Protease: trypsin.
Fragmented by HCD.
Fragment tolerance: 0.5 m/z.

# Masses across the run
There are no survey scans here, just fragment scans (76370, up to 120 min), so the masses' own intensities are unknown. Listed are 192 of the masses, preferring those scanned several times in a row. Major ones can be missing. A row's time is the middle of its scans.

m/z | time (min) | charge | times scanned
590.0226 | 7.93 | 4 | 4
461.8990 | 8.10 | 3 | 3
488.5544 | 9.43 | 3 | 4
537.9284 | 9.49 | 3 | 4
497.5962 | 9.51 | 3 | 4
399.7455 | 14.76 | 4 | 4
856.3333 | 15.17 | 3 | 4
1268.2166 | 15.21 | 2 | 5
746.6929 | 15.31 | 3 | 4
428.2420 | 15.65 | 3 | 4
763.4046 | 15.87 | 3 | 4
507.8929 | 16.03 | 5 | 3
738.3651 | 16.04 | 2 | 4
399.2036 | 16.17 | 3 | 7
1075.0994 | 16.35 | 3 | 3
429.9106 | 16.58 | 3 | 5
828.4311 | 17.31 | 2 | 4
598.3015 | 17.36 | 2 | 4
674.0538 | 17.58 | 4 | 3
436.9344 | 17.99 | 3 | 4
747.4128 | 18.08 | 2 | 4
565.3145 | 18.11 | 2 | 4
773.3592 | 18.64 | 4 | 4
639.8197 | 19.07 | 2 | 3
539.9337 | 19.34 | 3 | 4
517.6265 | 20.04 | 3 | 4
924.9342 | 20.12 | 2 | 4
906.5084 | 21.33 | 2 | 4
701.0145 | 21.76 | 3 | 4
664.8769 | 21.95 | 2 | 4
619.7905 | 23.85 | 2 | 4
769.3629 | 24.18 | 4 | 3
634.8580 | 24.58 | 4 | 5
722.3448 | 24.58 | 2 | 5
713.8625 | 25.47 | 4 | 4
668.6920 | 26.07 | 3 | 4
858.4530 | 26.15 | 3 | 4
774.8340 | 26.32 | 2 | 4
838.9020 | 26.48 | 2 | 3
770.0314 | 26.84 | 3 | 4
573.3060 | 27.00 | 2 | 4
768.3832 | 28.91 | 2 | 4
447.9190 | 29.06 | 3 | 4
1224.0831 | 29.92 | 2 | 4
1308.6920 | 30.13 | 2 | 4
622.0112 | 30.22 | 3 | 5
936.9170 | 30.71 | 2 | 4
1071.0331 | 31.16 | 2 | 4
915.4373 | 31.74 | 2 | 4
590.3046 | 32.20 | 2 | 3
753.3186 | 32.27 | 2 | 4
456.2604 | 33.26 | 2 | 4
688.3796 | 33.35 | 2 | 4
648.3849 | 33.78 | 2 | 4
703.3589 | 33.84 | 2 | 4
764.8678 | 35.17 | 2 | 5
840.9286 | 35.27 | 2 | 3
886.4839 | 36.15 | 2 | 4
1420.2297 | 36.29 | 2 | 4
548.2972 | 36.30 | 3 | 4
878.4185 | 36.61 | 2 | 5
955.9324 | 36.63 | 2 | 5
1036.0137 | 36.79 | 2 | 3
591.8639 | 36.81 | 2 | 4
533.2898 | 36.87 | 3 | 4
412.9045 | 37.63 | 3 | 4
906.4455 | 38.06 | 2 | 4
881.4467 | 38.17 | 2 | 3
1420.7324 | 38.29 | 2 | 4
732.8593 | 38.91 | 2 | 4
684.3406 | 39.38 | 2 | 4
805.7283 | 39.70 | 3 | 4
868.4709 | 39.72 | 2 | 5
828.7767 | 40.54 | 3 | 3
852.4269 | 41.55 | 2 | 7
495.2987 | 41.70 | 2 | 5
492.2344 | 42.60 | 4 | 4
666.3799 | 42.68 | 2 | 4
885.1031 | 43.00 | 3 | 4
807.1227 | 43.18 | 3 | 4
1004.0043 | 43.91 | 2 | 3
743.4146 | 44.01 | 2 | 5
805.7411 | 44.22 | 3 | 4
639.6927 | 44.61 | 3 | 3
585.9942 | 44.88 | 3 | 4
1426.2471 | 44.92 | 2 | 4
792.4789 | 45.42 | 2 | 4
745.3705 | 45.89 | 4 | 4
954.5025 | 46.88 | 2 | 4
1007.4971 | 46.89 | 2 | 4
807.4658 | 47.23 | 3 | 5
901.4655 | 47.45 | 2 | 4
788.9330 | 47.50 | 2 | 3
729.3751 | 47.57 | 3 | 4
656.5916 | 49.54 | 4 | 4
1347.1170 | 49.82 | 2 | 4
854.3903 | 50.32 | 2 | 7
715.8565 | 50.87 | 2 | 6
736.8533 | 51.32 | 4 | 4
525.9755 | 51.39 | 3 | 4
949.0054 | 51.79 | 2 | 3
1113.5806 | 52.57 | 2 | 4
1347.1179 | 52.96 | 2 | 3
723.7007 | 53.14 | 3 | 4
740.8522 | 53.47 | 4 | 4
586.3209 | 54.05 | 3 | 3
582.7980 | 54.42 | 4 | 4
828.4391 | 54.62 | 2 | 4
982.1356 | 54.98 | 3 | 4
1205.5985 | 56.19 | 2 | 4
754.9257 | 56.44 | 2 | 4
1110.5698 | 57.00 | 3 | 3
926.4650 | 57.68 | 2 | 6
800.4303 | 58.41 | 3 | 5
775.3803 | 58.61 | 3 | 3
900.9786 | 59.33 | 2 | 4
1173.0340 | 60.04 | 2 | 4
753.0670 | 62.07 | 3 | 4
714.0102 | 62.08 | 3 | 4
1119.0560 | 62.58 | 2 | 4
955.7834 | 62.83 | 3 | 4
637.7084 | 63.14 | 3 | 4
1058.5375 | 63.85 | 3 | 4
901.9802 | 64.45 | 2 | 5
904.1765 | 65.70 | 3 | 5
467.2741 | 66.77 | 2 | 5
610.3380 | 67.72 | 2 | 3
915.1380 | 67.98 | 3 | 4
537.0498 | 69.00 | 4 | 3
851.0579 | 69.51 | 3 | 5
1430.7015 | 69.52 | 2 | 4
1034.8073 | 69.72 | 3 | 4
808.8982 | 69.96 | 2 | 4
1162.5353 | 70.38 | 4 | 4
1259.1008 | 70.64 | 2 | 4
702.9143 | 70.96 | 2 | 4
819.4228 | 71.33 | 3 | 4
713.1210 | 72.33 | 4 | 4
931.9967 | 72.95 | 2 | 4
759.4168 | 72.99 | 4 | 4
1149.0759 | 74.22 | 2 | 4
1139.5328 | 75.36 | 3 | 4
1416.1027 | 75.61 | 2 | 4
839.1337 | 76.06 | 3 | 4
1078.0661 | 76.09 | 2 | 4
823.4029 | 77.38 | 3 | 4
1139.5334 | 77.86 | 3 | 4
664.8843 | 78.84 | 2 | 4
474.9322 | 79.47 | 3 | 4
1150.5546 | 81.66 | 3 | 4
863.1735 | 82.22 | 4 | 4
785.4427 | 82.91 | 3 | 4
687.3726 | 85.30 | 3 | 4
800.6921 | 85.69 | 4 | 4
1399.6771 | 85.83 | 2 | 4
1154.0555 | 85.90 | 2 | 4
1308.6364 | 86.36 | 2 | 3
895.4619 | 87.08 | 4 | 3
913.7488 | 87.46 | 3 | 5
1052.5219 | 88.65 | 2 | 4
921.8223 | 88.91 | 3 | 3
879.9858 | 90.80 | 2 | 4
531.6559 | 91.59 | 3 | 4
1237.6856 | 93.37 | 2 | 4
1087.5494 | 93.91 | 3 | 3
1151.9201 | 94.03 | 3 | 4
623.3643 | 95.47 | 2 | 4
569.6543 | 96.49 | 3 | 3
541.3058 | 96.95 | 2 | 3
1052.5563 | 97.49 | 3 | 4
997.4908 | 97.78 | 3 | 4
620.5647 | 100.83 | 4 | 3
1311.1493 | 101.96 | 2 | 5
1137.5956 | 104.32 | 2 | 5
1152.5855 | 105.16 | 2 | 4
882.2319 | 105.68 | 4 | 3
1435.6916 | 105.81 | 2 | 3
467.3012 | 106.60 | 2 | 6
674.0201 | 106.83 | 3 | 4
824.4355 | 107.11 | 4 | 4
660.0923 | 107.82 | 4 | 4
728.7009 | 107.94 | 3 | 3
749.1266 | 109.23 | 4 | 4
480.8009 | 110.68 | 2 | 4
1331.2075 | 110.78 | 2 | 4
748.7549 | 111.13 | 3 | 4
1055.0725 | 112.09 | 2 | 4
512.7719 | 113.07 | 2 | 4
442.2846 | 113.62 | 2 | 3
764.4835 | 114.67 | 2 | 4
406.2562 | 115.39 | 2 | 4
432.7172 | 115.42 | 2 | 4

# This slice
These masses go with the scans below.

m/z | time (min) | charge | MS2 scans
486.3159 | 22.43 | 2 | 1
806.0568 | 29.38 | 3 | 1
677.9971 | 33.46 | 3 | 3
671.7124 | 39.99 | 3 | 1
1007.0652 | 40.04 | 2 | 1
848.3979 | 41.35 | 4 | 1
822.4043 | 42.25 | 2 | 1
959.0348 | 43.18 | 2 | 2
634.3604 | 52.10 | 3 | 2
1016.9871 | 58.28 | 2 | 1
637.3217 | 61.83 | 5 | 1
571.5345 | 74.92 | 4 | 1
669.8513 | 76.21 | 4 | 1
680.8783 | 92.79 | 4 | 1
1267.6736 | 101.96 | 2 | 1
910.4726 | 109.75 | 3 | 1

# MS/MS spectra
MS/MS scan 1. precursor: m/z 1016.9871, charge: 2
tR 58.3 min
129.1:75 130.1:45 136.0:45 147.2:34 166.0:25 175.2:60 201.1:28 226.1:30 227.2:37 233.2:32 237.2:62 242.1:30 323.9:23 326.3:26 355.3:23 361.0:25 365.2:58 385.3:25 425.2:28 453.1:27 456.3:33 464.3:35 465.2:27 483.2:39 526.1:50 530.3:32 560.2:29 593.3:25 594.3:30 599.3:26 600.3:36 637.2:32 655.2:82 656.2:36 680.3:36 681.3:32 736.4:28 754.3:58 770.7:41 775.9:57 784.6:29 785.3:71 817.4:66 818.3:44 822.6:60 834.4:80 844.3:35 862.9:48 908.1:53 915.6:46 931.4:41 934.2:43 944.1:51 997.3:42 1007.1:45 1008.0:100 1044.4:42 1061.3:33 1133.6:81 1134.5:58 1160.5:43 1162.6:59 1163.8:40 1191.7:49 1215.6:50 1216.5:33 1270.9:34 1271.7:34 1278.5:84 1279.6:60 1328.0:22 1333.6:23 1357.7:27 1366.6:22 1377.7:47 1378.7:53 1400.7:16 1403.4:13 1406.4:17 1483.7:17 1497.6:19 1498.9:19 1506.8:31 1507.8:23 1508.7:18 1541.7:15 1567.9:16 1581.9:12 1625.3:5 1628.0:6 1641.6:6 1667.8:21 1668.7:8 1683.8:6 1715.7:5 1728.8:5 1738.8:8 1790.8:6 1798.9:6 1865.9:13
Ion assignments: 147.2 -> y1 +K | 365.2 -> y3 +FA | 464.3 -> y4 +V | 593.3 -> y5 +E | 680.3 -> y6 +S | 817.4 -> y7 +H | 1044.4 -> y9 +QV | 1191.7 -> y10 +F | 1278.5 -> y11 +S | 1377.7 -> y12 +V | 1506.8 -> y13 +E | 822.6 -> y14²⁺ +H | 915.6 -> y16²⁺ +GE | 526.1 -> b5 | 655.2 -> b6 +E | 754.3 -> b7 +V | 1215.6 -> b11 | 1667.8 -> b15 | 834.4 -> b15²⁺ | 129.1 -> y1-H2O | 201.1 -> y2-NH3 | 242.1 -> b3-H2O | 637.2 -> b6-H2O | 736.4 -> b7-H2O | 175.2 -> a2 | 361.0 -> a4 | 656.2 -> b6+i | 818.3 -> y7+i | 1216.5 -> b11+i | 1279.6 -> y11+i | 1507.8 -> y13+i | 1668.7 -> b15+i
Top hit: TTGEHEVSFQVHSEVFAK picked at isotope +1
ID confidence: about even
Also possible: TTGEHEVSFQ[+0.9840]VHSEVFAK - less likely

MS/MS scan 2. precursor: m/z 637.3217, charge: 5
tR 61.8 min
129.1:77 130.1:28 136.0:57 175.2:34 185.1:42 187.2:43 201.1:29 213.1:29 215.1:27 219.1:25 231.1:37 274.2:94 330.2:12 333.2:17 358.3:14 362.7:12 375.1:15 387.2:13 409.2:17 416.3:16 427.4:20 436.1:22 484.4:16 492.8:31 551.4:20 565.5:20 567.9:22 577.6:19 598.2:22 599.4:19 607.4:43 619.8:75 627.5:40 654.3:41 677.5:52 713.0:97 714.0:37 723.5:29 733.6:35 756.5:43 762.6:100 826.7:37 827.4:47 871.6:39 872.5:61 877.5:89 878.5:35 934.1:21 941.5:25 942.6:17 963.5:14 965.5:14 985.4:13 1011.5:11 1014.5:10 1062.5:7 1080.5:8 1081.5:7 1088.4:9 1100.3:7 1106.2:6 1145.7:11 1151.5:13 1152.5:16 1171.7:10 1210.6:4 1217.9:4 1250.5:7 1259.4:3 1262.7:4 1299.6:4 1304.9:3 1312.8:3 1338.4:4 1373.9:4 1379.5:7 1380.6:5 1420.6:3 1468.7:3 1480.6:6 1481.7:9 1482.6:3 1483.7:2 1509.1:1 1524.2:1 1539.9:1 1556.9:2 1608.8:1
Ion assignments: 175.2 -> y1 +R | 274.2 -> y2 +V | 619.8 -> y11²⁺ | 677.5 -> y12²⁺ +D | 713.0 -> y13²⁺ +A | 762.6 -> y14²⁺ +V | 877.5 -> y16²⁺ +TE | 934.1 -> y17²⁺ +L | 871.6 -> b8 | 436.1 -> b8²⁺ | 492.8 -> b9²⁺ +L | 607.4 -> b11²⁺ +ND | 1299.6 -> b24²⁺ | 1062.5 -> y9-H2O | 1210.6 -> y22-H2O²⁺ | 330.2 -> b3-NH3 | 484.4 -> b4 or y8²⁺ | 826.7 -> y15²⁺ or y23-H2O³⁺
Top hit: KFAHSN[+0.9840]GQLNDTLTEVADGTLRDLGHDVR picked at isotope +2
ID confidence: highly likely

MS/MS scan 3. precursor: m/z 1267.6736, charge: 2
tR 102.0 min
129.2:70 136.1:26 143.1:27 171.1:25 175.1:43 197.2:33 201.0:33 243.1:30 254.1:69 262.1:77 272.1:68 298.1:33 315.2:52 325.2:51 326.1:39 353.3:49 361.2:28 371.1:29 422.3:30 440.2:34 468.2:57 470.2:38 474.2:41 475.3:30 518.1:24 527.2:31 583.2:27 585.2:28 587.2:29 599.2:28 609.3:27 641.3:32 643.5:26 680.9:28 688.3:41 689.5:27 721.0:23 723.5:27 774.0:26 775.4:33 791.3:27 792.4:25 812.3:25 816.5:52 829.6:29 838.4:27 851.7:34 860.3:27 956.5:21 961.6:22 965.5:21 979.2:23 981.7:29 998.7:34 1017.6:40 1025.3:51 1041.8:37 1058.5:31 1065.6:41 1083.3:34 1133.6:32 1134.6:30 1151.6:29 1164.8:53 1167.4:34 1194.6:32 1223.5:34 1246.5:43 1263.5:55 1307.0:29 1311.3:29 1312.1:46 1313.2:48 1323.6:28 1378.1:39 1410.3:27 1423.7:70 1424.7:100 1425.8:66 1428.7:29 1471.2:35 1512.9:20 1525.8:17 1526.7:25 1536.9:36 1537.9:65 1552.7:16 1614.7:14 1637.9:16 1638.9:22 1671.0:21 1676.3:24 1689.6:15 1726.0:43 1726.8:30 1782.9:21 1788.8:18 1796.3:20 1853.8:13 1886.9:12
Ion assignments: 175.1 -> y1 +R | 262.1 -> y2 +S | 361.2 -> y3 +V | 474.2 -> y4 +L | 587.2 -> y5 +L | 688.3 -> y6 +T | 1065.6 -> y9 +TFQ[+0.9840] | 1194.6 -> y10 +E | 1323.6 -> y11 +E | 1424.7 -> y12 +T | 1537.9 -> y13 +I | 1638.9 -> y14 +T | 1726.0 -> y15 +S | 1853.8 -> y16 +Q | 171.1 -> b2 +GI | 272.1 -> b3 +T | 371.1 -> b4 +V | 254.1 -> b3-H2O | 353.3 -> b4-H2O | 468.2 -> b5-NH3 | 791.3 -> b8-H2O | 1552.7 -> b15-H2O | 143.1 -> a2 | 1425.8 -> y12+i | 1726.8 -> y15+i
Top hit: GITVNPVQSTITEETFQ[+0.9840]TLLVSR
ID confidence: about even

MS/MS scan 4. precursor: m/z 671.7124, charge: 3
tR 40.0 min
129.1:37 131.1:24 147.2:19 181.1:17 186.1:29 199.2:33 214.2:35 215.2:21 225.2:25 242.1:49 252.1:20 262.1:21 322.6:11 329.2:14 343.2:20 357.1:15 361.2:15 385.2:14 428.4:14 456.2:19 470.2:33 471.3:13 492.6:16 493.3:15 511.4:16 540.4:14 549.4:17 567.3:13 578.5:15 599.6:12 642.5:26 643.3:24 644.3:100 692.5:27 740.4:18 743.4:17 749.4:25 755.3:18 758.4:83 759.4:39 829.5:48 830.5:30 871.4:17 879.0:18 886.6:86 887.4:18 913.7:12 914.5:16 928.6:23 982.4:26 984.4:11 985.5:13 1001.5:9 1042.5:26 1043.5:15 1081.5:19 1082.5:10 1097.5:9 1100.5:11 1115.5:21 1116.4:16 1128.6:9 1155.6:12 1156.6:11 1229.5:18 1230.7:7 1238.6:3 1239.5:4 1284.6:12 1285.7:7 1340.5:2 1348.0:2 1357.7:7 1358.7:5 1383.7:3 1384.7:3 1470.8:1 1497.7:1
Ion assignments: 147.2 -> y1 +K | 361.2 -> y3 +TL | 181.1 -> y3²⁺ | 644.3 -> y6 +PEG | 743.4 -> y7 +V | 871.4 -> y8 +Q | 1100.5 -> y10 +TQ | 1229.5 -> y11 +E | 1357.7 -> y12 +K | 1470.8 -> y13 +L | 886.6 -> y16²⁺ +STL | 242.1 -> b2 +LQ | 329.2 -> b3 +S | 913.7 -> b8 | 129.1 -> y1-H2O | 343.2 -> y3-H2O | 225.2 -> b2-NH3 | 214.2 -> a2 | 1230.7 -> y11+i | 1358.7 -> y12+i
Top hit: LQSTLLKETQQVPEGTLK
ID confidence: almost certain

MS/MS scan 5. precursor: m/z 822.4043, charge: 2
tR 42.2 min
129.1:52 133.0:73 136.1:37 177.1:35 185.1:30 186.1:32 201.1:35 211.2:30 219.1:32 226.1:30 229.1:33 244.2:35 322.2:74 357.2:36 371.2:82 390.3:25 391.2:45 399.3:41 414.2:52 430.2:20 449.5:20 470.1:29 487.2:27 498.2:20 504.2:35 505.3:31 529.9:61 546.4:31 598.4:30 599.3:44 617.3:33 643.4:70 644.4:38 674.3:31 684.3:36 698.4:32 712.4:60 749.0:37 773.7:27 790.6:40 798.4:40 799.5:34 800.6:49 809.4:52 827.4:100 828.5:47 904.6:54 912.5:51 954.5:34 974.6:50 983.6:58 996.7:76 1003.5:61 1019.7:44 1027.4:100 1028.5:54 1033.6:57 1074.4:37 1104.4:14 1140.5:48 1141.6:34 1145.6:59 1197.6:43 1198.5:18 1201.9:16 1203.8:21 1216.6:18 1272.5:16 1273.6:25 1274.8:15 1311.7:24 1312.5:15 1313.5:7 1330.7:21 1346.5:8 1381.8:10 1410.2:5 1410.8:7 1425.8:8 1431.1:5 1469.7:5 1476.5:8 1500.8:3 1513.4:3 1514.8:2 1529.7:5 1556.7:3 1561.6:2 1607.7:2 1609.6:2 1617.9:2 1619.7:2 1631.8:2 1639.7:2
Ion assignments: 219.1 -> y2 +AE | 504.2 -> y5 +GNN | 617.3 -> y6 +L | 599.3 -> b5 | 712.4 -> b6 +I | 912.5 -> b8 +SL | 1027.4 -> b9 +D | 1140.5 -> b10 +L | 1197.6 -> b11 +G | 1311.7 -> b12 +N | 1425.8 -> b13 +N | 749.0 -> b14²⁺ +A | 430.2 -> y4-NH3 | 487.2 -> y5-NH3 | 186.1 -> a2 | 1028.5 -> b9+i | 1141.6 -> b10+i | 1198.5 -> b11+i | 1312.5 -> b12+i
Top hit: VNRDNISLDLGNNAE
ID confidence: almost certain

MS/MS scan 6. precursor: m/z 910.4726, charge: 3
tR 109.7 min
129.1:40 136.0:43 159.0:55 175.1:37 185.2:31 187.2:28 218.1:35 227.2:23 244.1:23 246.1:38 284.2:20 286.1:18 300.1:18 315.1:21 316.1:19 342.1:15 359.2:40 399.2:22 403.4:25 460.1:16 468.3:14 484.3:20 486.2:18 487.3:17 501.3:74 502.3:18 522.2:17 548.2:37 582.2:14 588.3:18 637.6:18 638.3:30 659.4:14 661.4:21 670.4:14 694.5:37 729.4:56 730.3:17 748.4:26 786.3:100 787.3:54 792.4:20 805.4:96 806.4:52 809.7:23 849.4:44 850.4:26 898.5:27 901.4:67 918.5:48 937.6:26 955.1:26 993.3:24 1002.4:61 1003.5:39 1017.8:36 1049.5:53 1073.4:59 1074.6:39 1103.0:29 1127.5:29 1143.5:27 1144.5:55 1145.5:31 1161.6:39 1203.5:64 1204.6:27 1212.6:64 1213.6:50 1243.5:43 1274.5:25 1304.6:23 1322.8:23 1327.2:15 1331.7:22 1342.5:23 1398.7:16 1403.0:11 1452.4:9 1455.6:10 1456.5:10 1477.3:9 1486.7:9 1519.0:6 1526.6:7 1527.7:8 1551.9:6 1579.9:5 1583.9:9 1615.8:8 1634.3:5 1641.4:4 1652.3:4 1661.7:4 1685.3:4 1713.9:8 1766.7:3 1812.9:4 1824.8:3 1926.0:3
Ion assignments: 175.1 -> y1 +R | 522.2 -> y4 +ISF | 805.4 -> y7 +PGE | 403.4 -> y7²⁺ | 918.5 -> y8 +I | 1203.5 -> y11 +GEV | 1331.7 -> y12 +Q | 284.2 -> b5²⁺ | 1049.5 -> b10 | 1212.6 -> b11 +Y | 1398.7 -> b12 +W | 1526.6 -> b13 +Q | 1583.9 -> b14 +G | 792.4 -> b14²⁺ | 901.4 -> y8-NH3 | 638.3 -> a6 | 136.0 -> immonium Y | 159.0 -> immonium W | 806.4 -> y7+i | 1213.6 -> b11+i | 1527.7 -> b13+i
Top hit: [-17.0265]-QLADRVAAQLYWQGEVIPGEISFR
ID confidence: almost certain

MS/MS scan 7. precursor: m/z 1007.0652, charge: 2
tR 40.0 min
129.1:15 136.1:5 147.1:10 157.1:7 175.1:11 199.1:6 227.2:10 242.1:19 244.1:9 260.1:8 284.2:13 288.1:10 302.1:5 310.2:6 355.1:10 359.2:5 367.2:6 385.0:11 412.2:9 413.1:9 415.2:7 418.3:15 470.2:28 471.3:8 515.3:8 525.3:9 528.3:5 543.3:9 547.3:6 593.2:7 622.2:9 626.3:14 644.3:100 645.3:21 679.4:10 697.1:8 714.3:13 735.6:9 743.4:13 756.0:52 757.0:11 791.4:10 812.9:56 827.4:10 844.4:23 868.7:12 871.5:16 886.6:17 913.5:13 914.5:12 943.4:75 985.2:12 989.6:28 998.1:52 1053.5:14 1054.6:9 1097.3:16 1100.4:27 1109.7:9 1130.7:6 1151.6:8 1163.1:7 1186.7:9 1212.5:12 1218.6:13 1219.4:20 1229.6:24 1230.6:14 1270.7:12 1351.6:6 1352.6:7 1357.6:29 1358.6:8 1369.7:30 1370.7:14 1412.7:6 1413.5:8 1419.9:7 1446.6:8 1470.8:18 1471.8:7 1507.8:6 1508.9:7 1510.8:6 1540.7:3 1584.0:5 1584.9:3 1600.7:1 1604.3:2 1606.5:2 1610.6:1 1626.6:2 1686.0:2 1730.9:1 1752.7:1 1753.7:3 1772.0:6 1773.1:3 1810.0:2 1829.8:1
The same neutral mass as scan 4, at another charge and at about the same time. Recurring here: that scan's y6, y7, y8, y10, y11, y12, y13 and y16²⁺.
Ion assignments: 147.1 -> y1 +K | 260.1 -> y2 +L | 418.3 -> y4 +GT | 547.3 -> y5 +E | 644.3 -> y6 +P | 743.4 -> y7 +V | 871.5 -> y8 +Q | 1100.4 -> y10 +TQ | 1229.6 -> y11 +E | 1357.6 -> y12 +K | 679.4 -> y12²⁺ | 1470.8 -> y13 +L | 1584.0 -> y14 +L | 1772.0 -> y16 +ST | 886.6 -> y16²⁺ | 242.1 -> b2 +LQ | 543.3 -> b5 +STL | 913.5 -> b8 +LKE | 1270.7 -> b11 +TQQ | 1369.7 -> b12 +V | 129.1 -> y1-H2O | 626.3 -> y6-H2O | 1212.5 -> y11-NH3 | 412.2 -> b4-H2O | 413.1 -> b4-NH3 | 525.3 -> b5-H2O | 1351.6 -> b12-H2O | 1352.6 -> b12-NH3 | 515.3 -> a5 | 998.1 -> precursor-H2O²⁺ | 645.3 -> y6+i | 1230.6 -> y11+i | 1358.6 -> y12+i | 1370.7 -> b12+i | 1471.8 -> y13+i | 1584.9 -> y14+i | 1773.1 -> y16+i
Top hit: LQSTLLKETQQVPEGTLK
ID confidence: almost certain

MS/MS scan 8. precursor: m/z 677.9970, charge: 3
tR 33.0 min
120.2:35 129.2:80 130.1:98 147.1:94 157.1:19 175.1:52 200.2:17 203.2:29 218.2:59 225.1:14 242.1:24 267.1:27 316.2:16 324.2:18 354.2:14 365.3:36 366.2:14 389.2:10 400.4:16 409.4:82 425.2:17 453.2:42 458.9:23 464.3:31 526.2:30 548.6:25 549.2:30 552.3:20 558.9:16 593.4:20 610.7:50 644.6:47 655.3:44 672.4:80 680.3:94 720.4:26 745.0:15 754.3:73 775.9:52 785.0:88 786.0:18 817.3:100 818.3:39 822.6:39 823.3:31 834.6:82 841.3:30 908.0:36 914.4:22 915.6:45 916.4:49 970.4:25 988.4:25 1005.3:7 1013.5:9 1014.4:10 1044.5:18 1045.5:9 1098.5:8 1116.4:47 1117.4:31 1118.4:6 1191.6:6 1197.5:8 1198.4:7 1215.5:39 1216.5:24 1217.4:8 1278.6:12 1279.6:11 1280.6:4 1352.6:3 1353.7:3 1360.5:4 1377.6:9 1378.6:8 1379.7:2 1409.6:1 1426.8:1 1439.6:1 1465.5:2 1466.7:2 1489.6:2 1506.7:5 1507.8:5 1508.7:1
Ion assignments: 147.1 -> y1 +K | 218.2 -> y2 +A | 365.3 -> y3 +F | 464.3 -> y4 +V | 593.4 -> y5 +E | 680.3 -> y6 +S | 817.3 -> y7 +H | 409.4 -> y7²⁺ | 916.4 -> y8 +V | 458.9 -> y8²⁺ | 1044.5 -> y9 +Q | 1191.6 -> y10 +F | 1278.6 -> y11 +S | 1377.6 -> y12 +V | 1506.7 -> y13 +E | 822.6 -> y14²⁺ +H | 548.6 -> y14³⁺ | 915.6 -> y16²⁺ +GE | 610.7 -> y16³⁺ | 644.6 -> y17³⁺ +T | 203.2 -> b2 +TT | 389.2 -> b4 +GE | 526.2 -> b5 +H | 655.3 -> b6 +E | 754.3 -> b7 +V | 841.3 -> b8 +S | 988.4 -> b9 +F | 1116.4 -> b10 +Q | 558.9 -> b10²⁺ | 1215.5 -> b11 +V | 1352.6 -> b12 +H | 1439.6 -> b13 +S | 720.4 -> b13²⁺ | 785.0 -> b14²⁺ +E | 834.6 -> b15²⁺ +V | 908.0 -> b16²⁺ +F | 129.2 -> y1-H2O | 1489.6 -> y13-NH3 | 745.0 -> y13-H2O²⁺ | 242.1 -> b3-H2O | 823.3 -> b8-H2O | 970.4 -> b9-H2O | 1098.5 -> b10-H2O | 1197.5 -> b11-H2O | 775.9 -> b14-H2O²⁺ | 175.1 -> a2 | 120.2 -> immonium F | 818.3 -> y7+i | 1045.5 -> y9+i | 1117.4 -> b10+i | 1216.5 -> b11+i | 1279.6 -> y11+i | 1353.7 -> b12+i | 1378.6 -> y12+i | 1507.8 -> y13+i
Top hit: TTGEHEVSFQVHSEVFAK
ID confidence: almost certain

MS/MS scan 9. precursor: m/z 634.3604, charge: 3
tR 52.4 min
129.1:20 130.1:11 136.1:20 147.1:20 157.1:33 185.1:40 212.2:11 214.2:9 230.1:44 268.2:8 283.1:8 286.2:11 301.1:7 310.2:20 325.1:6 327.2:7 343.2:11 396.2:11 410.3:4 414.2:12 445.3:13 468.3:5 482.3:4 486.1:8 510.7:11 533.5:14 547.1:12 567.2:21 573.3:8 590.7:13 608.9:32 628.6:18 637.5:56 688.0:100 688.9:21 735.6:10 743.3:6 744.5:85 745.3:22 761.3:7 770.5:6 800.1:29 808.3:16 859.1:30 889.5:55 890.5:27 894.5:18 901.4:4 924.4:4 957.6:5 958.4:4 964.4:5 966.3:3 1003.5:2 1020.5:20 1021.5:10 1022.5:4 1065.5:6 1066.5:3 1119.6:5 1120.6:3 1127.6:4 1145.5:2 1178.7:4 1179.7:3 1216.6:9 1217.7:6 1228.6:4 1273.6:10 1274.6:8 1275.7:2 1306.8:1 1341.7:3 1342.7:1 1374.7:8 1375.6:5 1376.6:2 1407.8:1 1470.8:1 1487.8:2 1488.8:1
Ion assignments: 147.1 -> y1 +K | 310.2 -> y2 +Y | 889.5 -> y7 | 445.3 -> y7²⁺ | 1020.5 -> y8 +M | 510.7 -> y8²⁺ | 1119.6 -> y9 +V | 1216.6 -> y10 +P | 608.9 -> y10²⁺ | 1273.6 -> y11 +G | 637.5 -> y11²⁺ | 1374.7 -> y12 +T | 688.0 -> y12²⁺ | 1487.8 -> y13 +L | 744.5 -> y13²⁺ | 808.3 -> y14²⁺ +Q | 859.1 -> y15²⁺ +T | 573.3 -> y15³⁺ | 894.5 -> y16²⁺ +A | 185.1 -> b2 +LA | 286.2 -> b3 +T | 414.2 -> b4 +Q | 343.2 -> b7²⁺ +LTG | 129.1 -> y1-H2O | 1003.5 -> y8-NH3 | 735.6 -> y13-H2O²⁺ | 268.2 -> b3-H2O | 396.2 -> b4-H2O | 157.1 -> a2 | 136.1 -> immonium Y | 890.5 -> y7+i | 1021.5 -> y8+i | 1120.6 -> y9+i | 1217.7 -> y10+i | 1274.6 -> y11+i | 1375.6 -> y12+i | 1488.8 -> y13+i
Top hit: LATQLTGPVMPIRNVYK
ID confidence: almost certain

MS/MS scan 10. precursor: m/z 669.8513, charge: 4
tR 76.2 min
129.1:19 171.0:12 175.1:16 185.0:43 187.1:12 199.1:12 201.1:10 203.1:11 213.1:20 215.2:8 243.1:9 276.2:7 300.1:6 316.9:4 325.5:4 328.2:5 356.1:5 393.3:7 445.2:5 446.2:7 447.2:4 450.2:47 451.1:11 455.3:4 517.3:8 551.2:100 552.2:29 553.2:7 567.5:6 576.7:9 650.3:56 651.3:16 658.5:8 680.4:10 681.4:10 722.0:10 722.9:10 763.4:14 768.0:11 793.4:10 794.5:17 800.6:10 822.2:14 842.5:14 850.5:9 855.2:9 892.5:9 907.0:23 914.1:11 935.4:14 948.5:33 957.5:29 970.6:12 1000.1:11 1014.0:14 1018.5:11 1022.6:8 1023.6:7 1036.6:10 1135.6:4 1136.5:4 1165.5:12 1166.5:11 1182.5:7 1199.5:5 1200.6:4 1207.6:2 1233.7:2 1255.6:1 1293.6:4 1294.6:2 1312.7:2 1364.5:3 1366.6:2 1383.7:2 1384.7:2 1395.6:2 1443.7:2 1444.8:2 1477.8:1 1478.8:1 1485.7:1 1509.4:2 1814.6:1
Ion assignments: 175.1 -> y1 +R | 393.3 -> y3 +FA | 450.2 -> y4 +G | 551.2 -> y5 +T | 276.2 -> y5²⁺ | 650.3 -> y6 +V | 763.4 -> y7 +L | 1036.6 -> y10 +GDT | 1199.5 -> y11 +Y | 1312.7 -> y12 +L | 1383.7 -> y13 +A | 822.2 -> y22³⁺ | 855.2 -> y23³⁺ +V | 213.1 -> b2 +IV | 328.2 -> b3 +D | 445.2 -> b8²⁺ | 1018.5 -> b9 +E | 1165.5 -> b10 +F | 1293.6 -> b11 +K | 1364.5 -> b12 +A | 1477.8 -> b13 +L | 907.0 -> b16²⁺ +YGD | 957.5 -> b17²⁺ +T | 1014.0 -> b18²⁺ +L | 1182.5 -> y11-NH3 | 948.5 -> b17-H2O²⁺ | 185.0 -> a2 | 300.1 -> a3 | 451.1 -> y4+i | 552.2 -> y5+i | 651.3 -> y6+i | 1166.5 -> b10+i | 1200.6 -> y11+i | 1384.7 -> y13+i | 1478.8 -> b13+i
Top hit: IVDGSRFNEFKALYGDTLVTGFAR
ID confidence: almost certain

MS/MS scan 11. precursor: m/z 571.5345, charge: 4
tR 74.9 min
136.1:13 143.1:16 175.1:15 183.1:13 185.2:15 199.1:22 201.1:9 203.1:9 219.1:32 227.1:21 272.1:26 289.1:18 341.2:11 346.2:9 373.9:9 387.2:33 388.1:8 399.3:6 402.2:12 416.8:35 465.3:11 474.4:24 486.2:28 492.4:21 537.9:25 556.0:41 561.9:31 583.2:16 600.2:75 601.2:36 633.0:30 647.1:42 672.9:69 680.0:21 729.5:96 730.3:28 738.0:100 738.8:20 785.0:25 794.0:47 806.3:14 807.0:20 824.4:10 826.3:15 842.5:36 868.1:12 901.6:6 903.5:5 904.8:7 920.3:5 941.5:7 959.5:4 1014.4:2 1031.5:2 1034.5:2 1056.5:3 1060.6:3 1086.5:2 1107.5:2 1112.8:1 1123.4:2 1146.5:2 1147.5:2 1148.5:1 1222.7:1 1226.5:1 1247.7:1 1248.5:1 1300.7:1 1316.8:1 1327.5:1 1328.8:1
Ion assignments: 175.1 -> y1 +R | 289.1 -> y3 +GG | 402.2 -> y4 +I | 672.9 -> y11²⁺ | 729.5 -> y12²⁺ +I | 794.0 -> y13²⁺ +E | 842.5 -> y14²⁺ +P | 561.9 -> y14³⁺ | 633.0 -> y16³⁺ +VN | 272.1 -> b2 +RN[+0.9840] | 387.2 -> b3 +D | 486.2 -> b4 +V | 600.2 -> b5 +N | 826.3 -> b7 +PE | 868.1 -> b14²⁺ | 941.5 -> b15²⁺ +F | 785.0 -> y13-H2O²⁺ | 583.2 -> b5-NH3 | 556.0 -> y9-H2O²⁺ or y14-H2O³⁺ | 388.1 -> b3+i | 601.2 -> b5+i
Top hit: RN[+0.9840]DVNPEITDRFEFFIGGR
ID confidence: highly likely

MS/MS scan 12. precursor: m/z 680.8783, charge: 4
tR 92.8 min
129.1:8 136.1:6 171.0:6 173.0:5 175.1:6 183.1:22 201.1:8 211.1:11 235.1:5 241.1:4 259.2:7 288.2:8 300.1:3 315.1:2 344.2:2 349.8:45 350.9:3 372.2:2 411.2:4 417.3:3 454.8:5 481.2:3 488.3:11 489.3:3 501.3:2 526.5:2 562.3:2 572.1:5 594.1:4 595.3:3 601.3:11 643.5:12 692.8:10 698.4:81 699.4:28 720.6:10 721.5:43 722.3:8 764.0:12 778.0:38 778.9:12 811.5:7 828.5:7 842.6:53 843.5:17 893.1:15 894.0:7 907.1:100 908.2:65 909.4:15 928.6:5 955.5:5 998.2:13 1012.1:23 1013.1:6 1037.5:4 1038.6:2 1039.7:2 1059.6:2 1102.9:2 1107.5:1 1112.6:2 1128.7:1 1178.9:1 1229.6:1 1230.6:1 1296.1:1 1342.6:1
Ion assignments: 175.1 -> y1 +R | 288.2 -> y2 +I | 417.3 -> y3 +E | 488.3 -> y4 +A | 601.3 -> y5 +L | 698.4 -> y6 +P | 349.8 -> y6²⁺ | 811.5 -> y7 +L | 454.8 -> y8²⁺ +P | 1037.5 -> y9 +E | 136.1 -> b2²⁺ +NR | 572.1 -> b4 +WD | 643.5 -> b10²⁺ | 692.8 -> b11²⁺ +V | 721.5 -> b12²⁺ +G | 778.0 -> b13²⁺ +L | 842.6 -> b14²⁺ +E | 907.1 -> b15²⁺ +E | 955.5 -> b16²⁺ +P | 1012.1 -> b17²⁺ +L | 489.3 -> y4+i | 699.4 -> y6+i | 1038.6 -> y9+i
Top hit: NRWDRPLFTVVGLEEPLPLAEIR
ID confidence: almost certain

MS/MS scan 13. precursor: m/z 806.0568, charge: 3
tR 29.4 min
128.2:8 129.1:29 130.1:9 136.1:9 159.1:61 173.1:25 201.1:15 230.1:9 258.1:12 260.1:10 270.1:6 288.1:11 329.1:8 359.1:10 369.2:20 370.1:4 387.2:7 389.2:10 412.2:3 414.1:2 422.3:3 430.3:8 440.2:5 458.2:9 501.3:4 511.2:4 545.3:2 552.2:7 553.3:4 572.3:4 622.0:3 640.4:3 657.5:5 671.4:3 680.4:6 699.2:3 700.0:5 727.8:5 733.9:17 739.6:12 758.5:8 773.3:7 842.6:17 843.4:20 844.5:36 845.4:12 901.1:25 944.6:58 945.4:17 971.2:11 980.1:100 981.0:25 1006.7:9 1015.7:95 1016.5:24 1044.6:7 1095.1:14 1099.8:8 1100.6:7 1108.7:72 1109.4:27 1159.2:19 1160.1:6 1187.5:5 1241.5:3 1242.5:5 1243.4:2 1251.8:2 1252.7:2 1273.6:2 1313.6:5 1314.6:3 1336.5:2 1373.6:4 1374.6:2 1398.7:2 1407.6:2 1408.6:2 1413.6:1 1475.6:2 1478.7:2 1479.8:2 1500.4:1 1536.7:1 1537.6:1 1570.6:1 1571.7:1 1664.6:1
Ion assignments: 389.2 -> y3 +NKK | 552.2 -> y4 +Y | 843.4 -> y6 +YQ | 422.3 -> y6²⁺ | 572.3 -> y9²⁺ +NAD | 758.5 -> y12²⁺ +RSE | 844.5 -> y14²⁺ +GD | 901.1 -> y15²⁺ +L | 944.6 -> y16²⁺ +S | 980.1 -> y17²⁺ +A | 1015.7 -> y18²⁺ +A | 1108.7 -> y19²⁺ +W | 739.6 -> y19³⁺ | 1159.2 -> y20²⁺ +T | 773.3 -> y20³⁺ | 201.1 -> b2 +VT | 387.2 -> b3 +W | 458.2 -> b4 +A | 1273.6 -> b12 | 129.1 -> y1-H2O | 258.1 -> y2-NH3 | 971.2 -> y17-H2O²⁺ | 369.2 -> b3-H2O | 440.2 -> b4-H2O | 511.2 -> b5-H2O | 173.1 -> a2 | 359.1 -> a3 | 430.3 -> a4 | 501.3 -> a5 | 1099.8 -> y19-H2O²⁺ or y19-NH3²⁺ | 136.1 -> immonium Y | 159.1 -> immonium W | 370.1 -> b3-H2O+i
Top hit: VTWAASLGDRSENADYQYNKK
ID confidence: almost certain

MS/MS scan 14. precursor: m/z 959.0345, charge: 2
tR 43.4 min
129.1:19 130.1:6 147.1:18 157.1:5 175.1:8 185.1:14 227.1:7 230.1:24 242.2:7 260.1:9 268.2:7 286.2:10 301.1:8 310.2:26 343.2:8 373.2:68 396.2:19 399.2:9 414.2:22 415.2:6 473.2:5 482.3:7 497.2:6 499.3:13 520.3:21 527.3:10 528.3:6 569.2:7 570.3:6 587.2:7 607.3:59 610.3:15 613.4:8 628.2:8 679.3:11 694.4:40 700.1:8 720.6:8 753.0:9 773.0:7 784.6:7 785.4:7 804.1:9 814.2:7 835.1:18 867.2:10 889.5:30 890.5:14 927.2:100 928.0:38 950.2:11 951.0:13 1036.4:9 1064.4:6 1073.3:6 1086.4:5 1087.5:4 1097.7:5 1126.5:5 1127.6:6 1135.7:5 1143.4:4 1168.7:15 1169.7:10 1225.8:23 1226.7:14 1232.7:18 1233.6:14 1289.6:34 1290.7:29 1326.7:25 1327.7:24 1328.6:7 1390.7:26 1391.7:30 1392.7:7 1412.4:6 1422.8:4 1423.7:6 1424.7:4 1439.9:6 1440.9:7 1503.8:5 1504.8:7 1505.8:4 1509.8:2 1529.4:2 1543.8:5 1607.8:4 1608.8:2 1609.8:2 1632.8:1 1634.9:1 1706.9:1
Against scan 9, the neutral mass is about 16.00 Da heavier. Recurring here: that scan's b2, b3, b4, y1, y2 and y7. Shifted by that mass: scan 9's y8 to 1036.4, y9 to 1135.7, y10 to 1232.7, y11 to 1289.6, y12 to 1390.7.
Ion assignments: 147.1 -> y1 +K | 310.2 -> y2 +Y | 679.3 -> y5 +RNV | 889.5 -> y7 +PI | 1036.4 -> y8 +M[+15.9949] | 1135.7 -> y9 +V | 1232.7 -> y10 +P | 1289.6 -> y11 +G | 1390.7 -> y12 +T | 1503.8 -> y13 +L | 867.2 -> y15²⁺ +TQ | 185.1 -> b2 +LA | 286.2 -> b3 +T | 414.2 -> b4 +Q | 527.3 -> b5 +L | 1607.8 -> b15 | 129.1 -> y1-H2O | 268.2 -> b3-H2O | 396.2 -> b4-H2O | 610.3 -> b6-H2O | 157.1 -> a2 | 499.3 -> a5 | 1097.7 -> a11 | 950.2 -> precursor-H2O²⁺ | 415.2 -> b4+i | 890.5 -> y7+i | 1233.6 -> y10+i | 1290.7 -> y11+i | 1608.8 -> b15+i
Top hit: LATQLTGPVM[+15.9949]PIRNVYK
ID confidence: almost certain

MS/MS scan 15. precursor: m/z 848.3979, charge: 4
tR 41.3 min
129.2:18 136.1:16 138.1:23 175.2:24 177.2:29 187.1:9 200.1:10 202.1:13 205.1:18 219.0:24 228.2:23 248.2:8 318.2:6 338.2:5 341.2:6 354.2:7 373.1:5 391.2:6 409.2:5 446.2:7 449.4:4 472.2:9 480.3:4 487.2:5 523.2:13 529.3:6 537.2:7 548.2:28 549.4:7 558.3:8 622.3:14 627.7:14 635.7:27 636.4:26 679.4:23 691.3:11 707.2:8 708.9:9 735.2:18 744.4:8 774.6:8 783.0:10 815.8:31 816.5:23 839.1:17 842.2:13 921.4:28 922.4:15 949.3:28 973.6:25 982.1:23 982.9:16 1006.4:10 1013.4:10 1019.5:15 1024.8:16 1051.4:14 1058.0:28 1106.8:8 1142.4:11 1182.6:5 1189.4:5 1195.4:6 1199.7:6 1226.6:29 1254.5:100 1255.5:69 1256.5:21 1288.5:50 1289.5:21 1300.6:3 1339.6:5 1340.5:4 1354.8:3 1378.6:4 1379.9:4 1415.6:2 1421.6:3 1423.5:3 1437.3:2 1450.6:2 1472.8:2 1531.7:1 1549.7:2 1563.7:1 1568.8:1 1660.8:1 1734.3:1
Ion assignments: 175.2 -> y1 +R | 487.2 -> y4 +SPQ | 691.3 -> y6 +GF | 1339.6 -> y13 | 1563.7 -> y15 +SH | 1660.8 -> y16 +P | 973.6 -> y19²⁺ +PTS | 1142.4 -> y22²⁺ +HSI | 839.1 -> y24³⁺ +TM | 1379.9 -> y26²⁺ +DQ | 1423.5 -> y27²⁺ +S | 1472.8 -> y28²⁺ +V | 1024.8 -> y29³⁺ +Q | 1058.0 -> y30³⁺ +V | 219.0 -> b2 +AM[+15.9949] | 318.2 -> b3 +V | 446.2 -> b4 +Q | 1378.6 -> b27²⁺ | 1226.6 -> b11-H2O | 136.1 -> immonium Y | 1340.5 -> y13+i
Top hit: AM[+15.9949]VQVSDQTMHSIPTSPSHGSAAAYQGFSPQR picked at isotope +1
ID confidence: almost certain

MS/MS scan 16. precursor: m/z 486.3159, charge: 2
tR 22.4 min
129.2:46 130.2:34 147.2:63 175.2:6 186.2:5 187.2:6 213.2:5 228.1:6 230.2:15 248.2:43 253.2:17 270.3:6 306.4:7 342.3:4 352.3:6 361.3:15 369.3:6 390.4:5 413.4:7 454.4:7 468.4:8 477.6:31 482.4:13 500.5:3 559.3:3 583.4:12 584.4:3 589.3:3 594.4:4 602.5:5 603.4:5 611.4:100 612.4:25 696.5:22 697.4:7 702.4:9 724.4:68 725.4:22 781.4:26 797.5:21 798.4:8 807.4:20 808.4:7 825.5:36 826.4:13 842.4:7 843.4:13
Ion assignments: 147.2 -> y1 +K | 248.2 -> y2 +T | 361.3 -> y3 +L | 702.4 -> y6 +VIE | 270.3 -> b2 +LR | 369.3 -> b3 +V | 482.4 -> b4 +I | 611.4 -> b5 +E | 724.4 -> b6 +L | 825.5 -> b7 +T | 129.2 -> y1-H2O | 230.2 -> y2-H2O | 253.2 -> b2-NH3 | 352.3 -> b3-NH3 | 594.4 -> b5-NH3 | 807.4 -> b7-H2O | 454.4 -> a4 | 583.4 -> a5 | 696.5 -> a6 | 797.5 -> a7 | 477.6 -> precursor-H2O²⁺ | 612.4 -> b5+i | 725.4 -> b6+i | 826.4 -> b7+i
Top hit: LRVIELTK
ID confidence: almost certain

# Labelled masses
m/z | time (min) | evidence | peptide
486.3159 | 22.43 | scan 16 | LRVIELTK
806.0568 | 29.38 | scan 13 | VTWAASLGDRSENADYQYNKK
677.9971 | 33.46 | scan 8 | TTGEHEVSFQVHSEVFAK
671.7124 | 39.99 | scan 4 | LQSTLLKETQQVPEGTLK
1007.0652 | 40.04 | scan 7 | LQSTLLKETQQVPEGTLK
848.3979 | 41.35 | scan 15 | AM[+15.9949]VQVSDQTMHSIPTSPSHGSAAAYQGFSPQR picked at isotope +1
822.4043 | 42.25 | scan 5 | VNRDNISLDLGNNAE
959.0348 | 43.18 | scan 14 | LATQLTGPVM[+15.9949]PIRNVYK
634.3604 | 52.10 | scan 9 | LATQLTGPVMPIRNVYK
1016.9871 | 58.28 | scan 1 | TTGEHEVSFQVHSEVFAK picked at isotope +1 (uncertain)
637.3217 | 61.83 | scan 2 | KFAHSN[+0.9840]GQLNDTLTEVADGTLRDLGHDVR picked at isotope +2
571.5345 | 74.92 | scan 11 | RN[+0.9840]DVNPEITDRFEFFIGGR
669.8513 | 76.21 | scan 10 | IVDGSRFNEFKALYGDTLVTGFAR
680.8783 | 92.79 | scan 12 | NRWDRPLFTVVGLEEPLPLAEIR
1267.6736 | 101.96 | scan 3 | GITVNPVQSTITEETFQ[+0.9840]TLLVSR (uncertain)
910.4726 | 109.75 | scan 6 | [-17.0265]-QLADRVAAQLYWQGEVIPGEISFR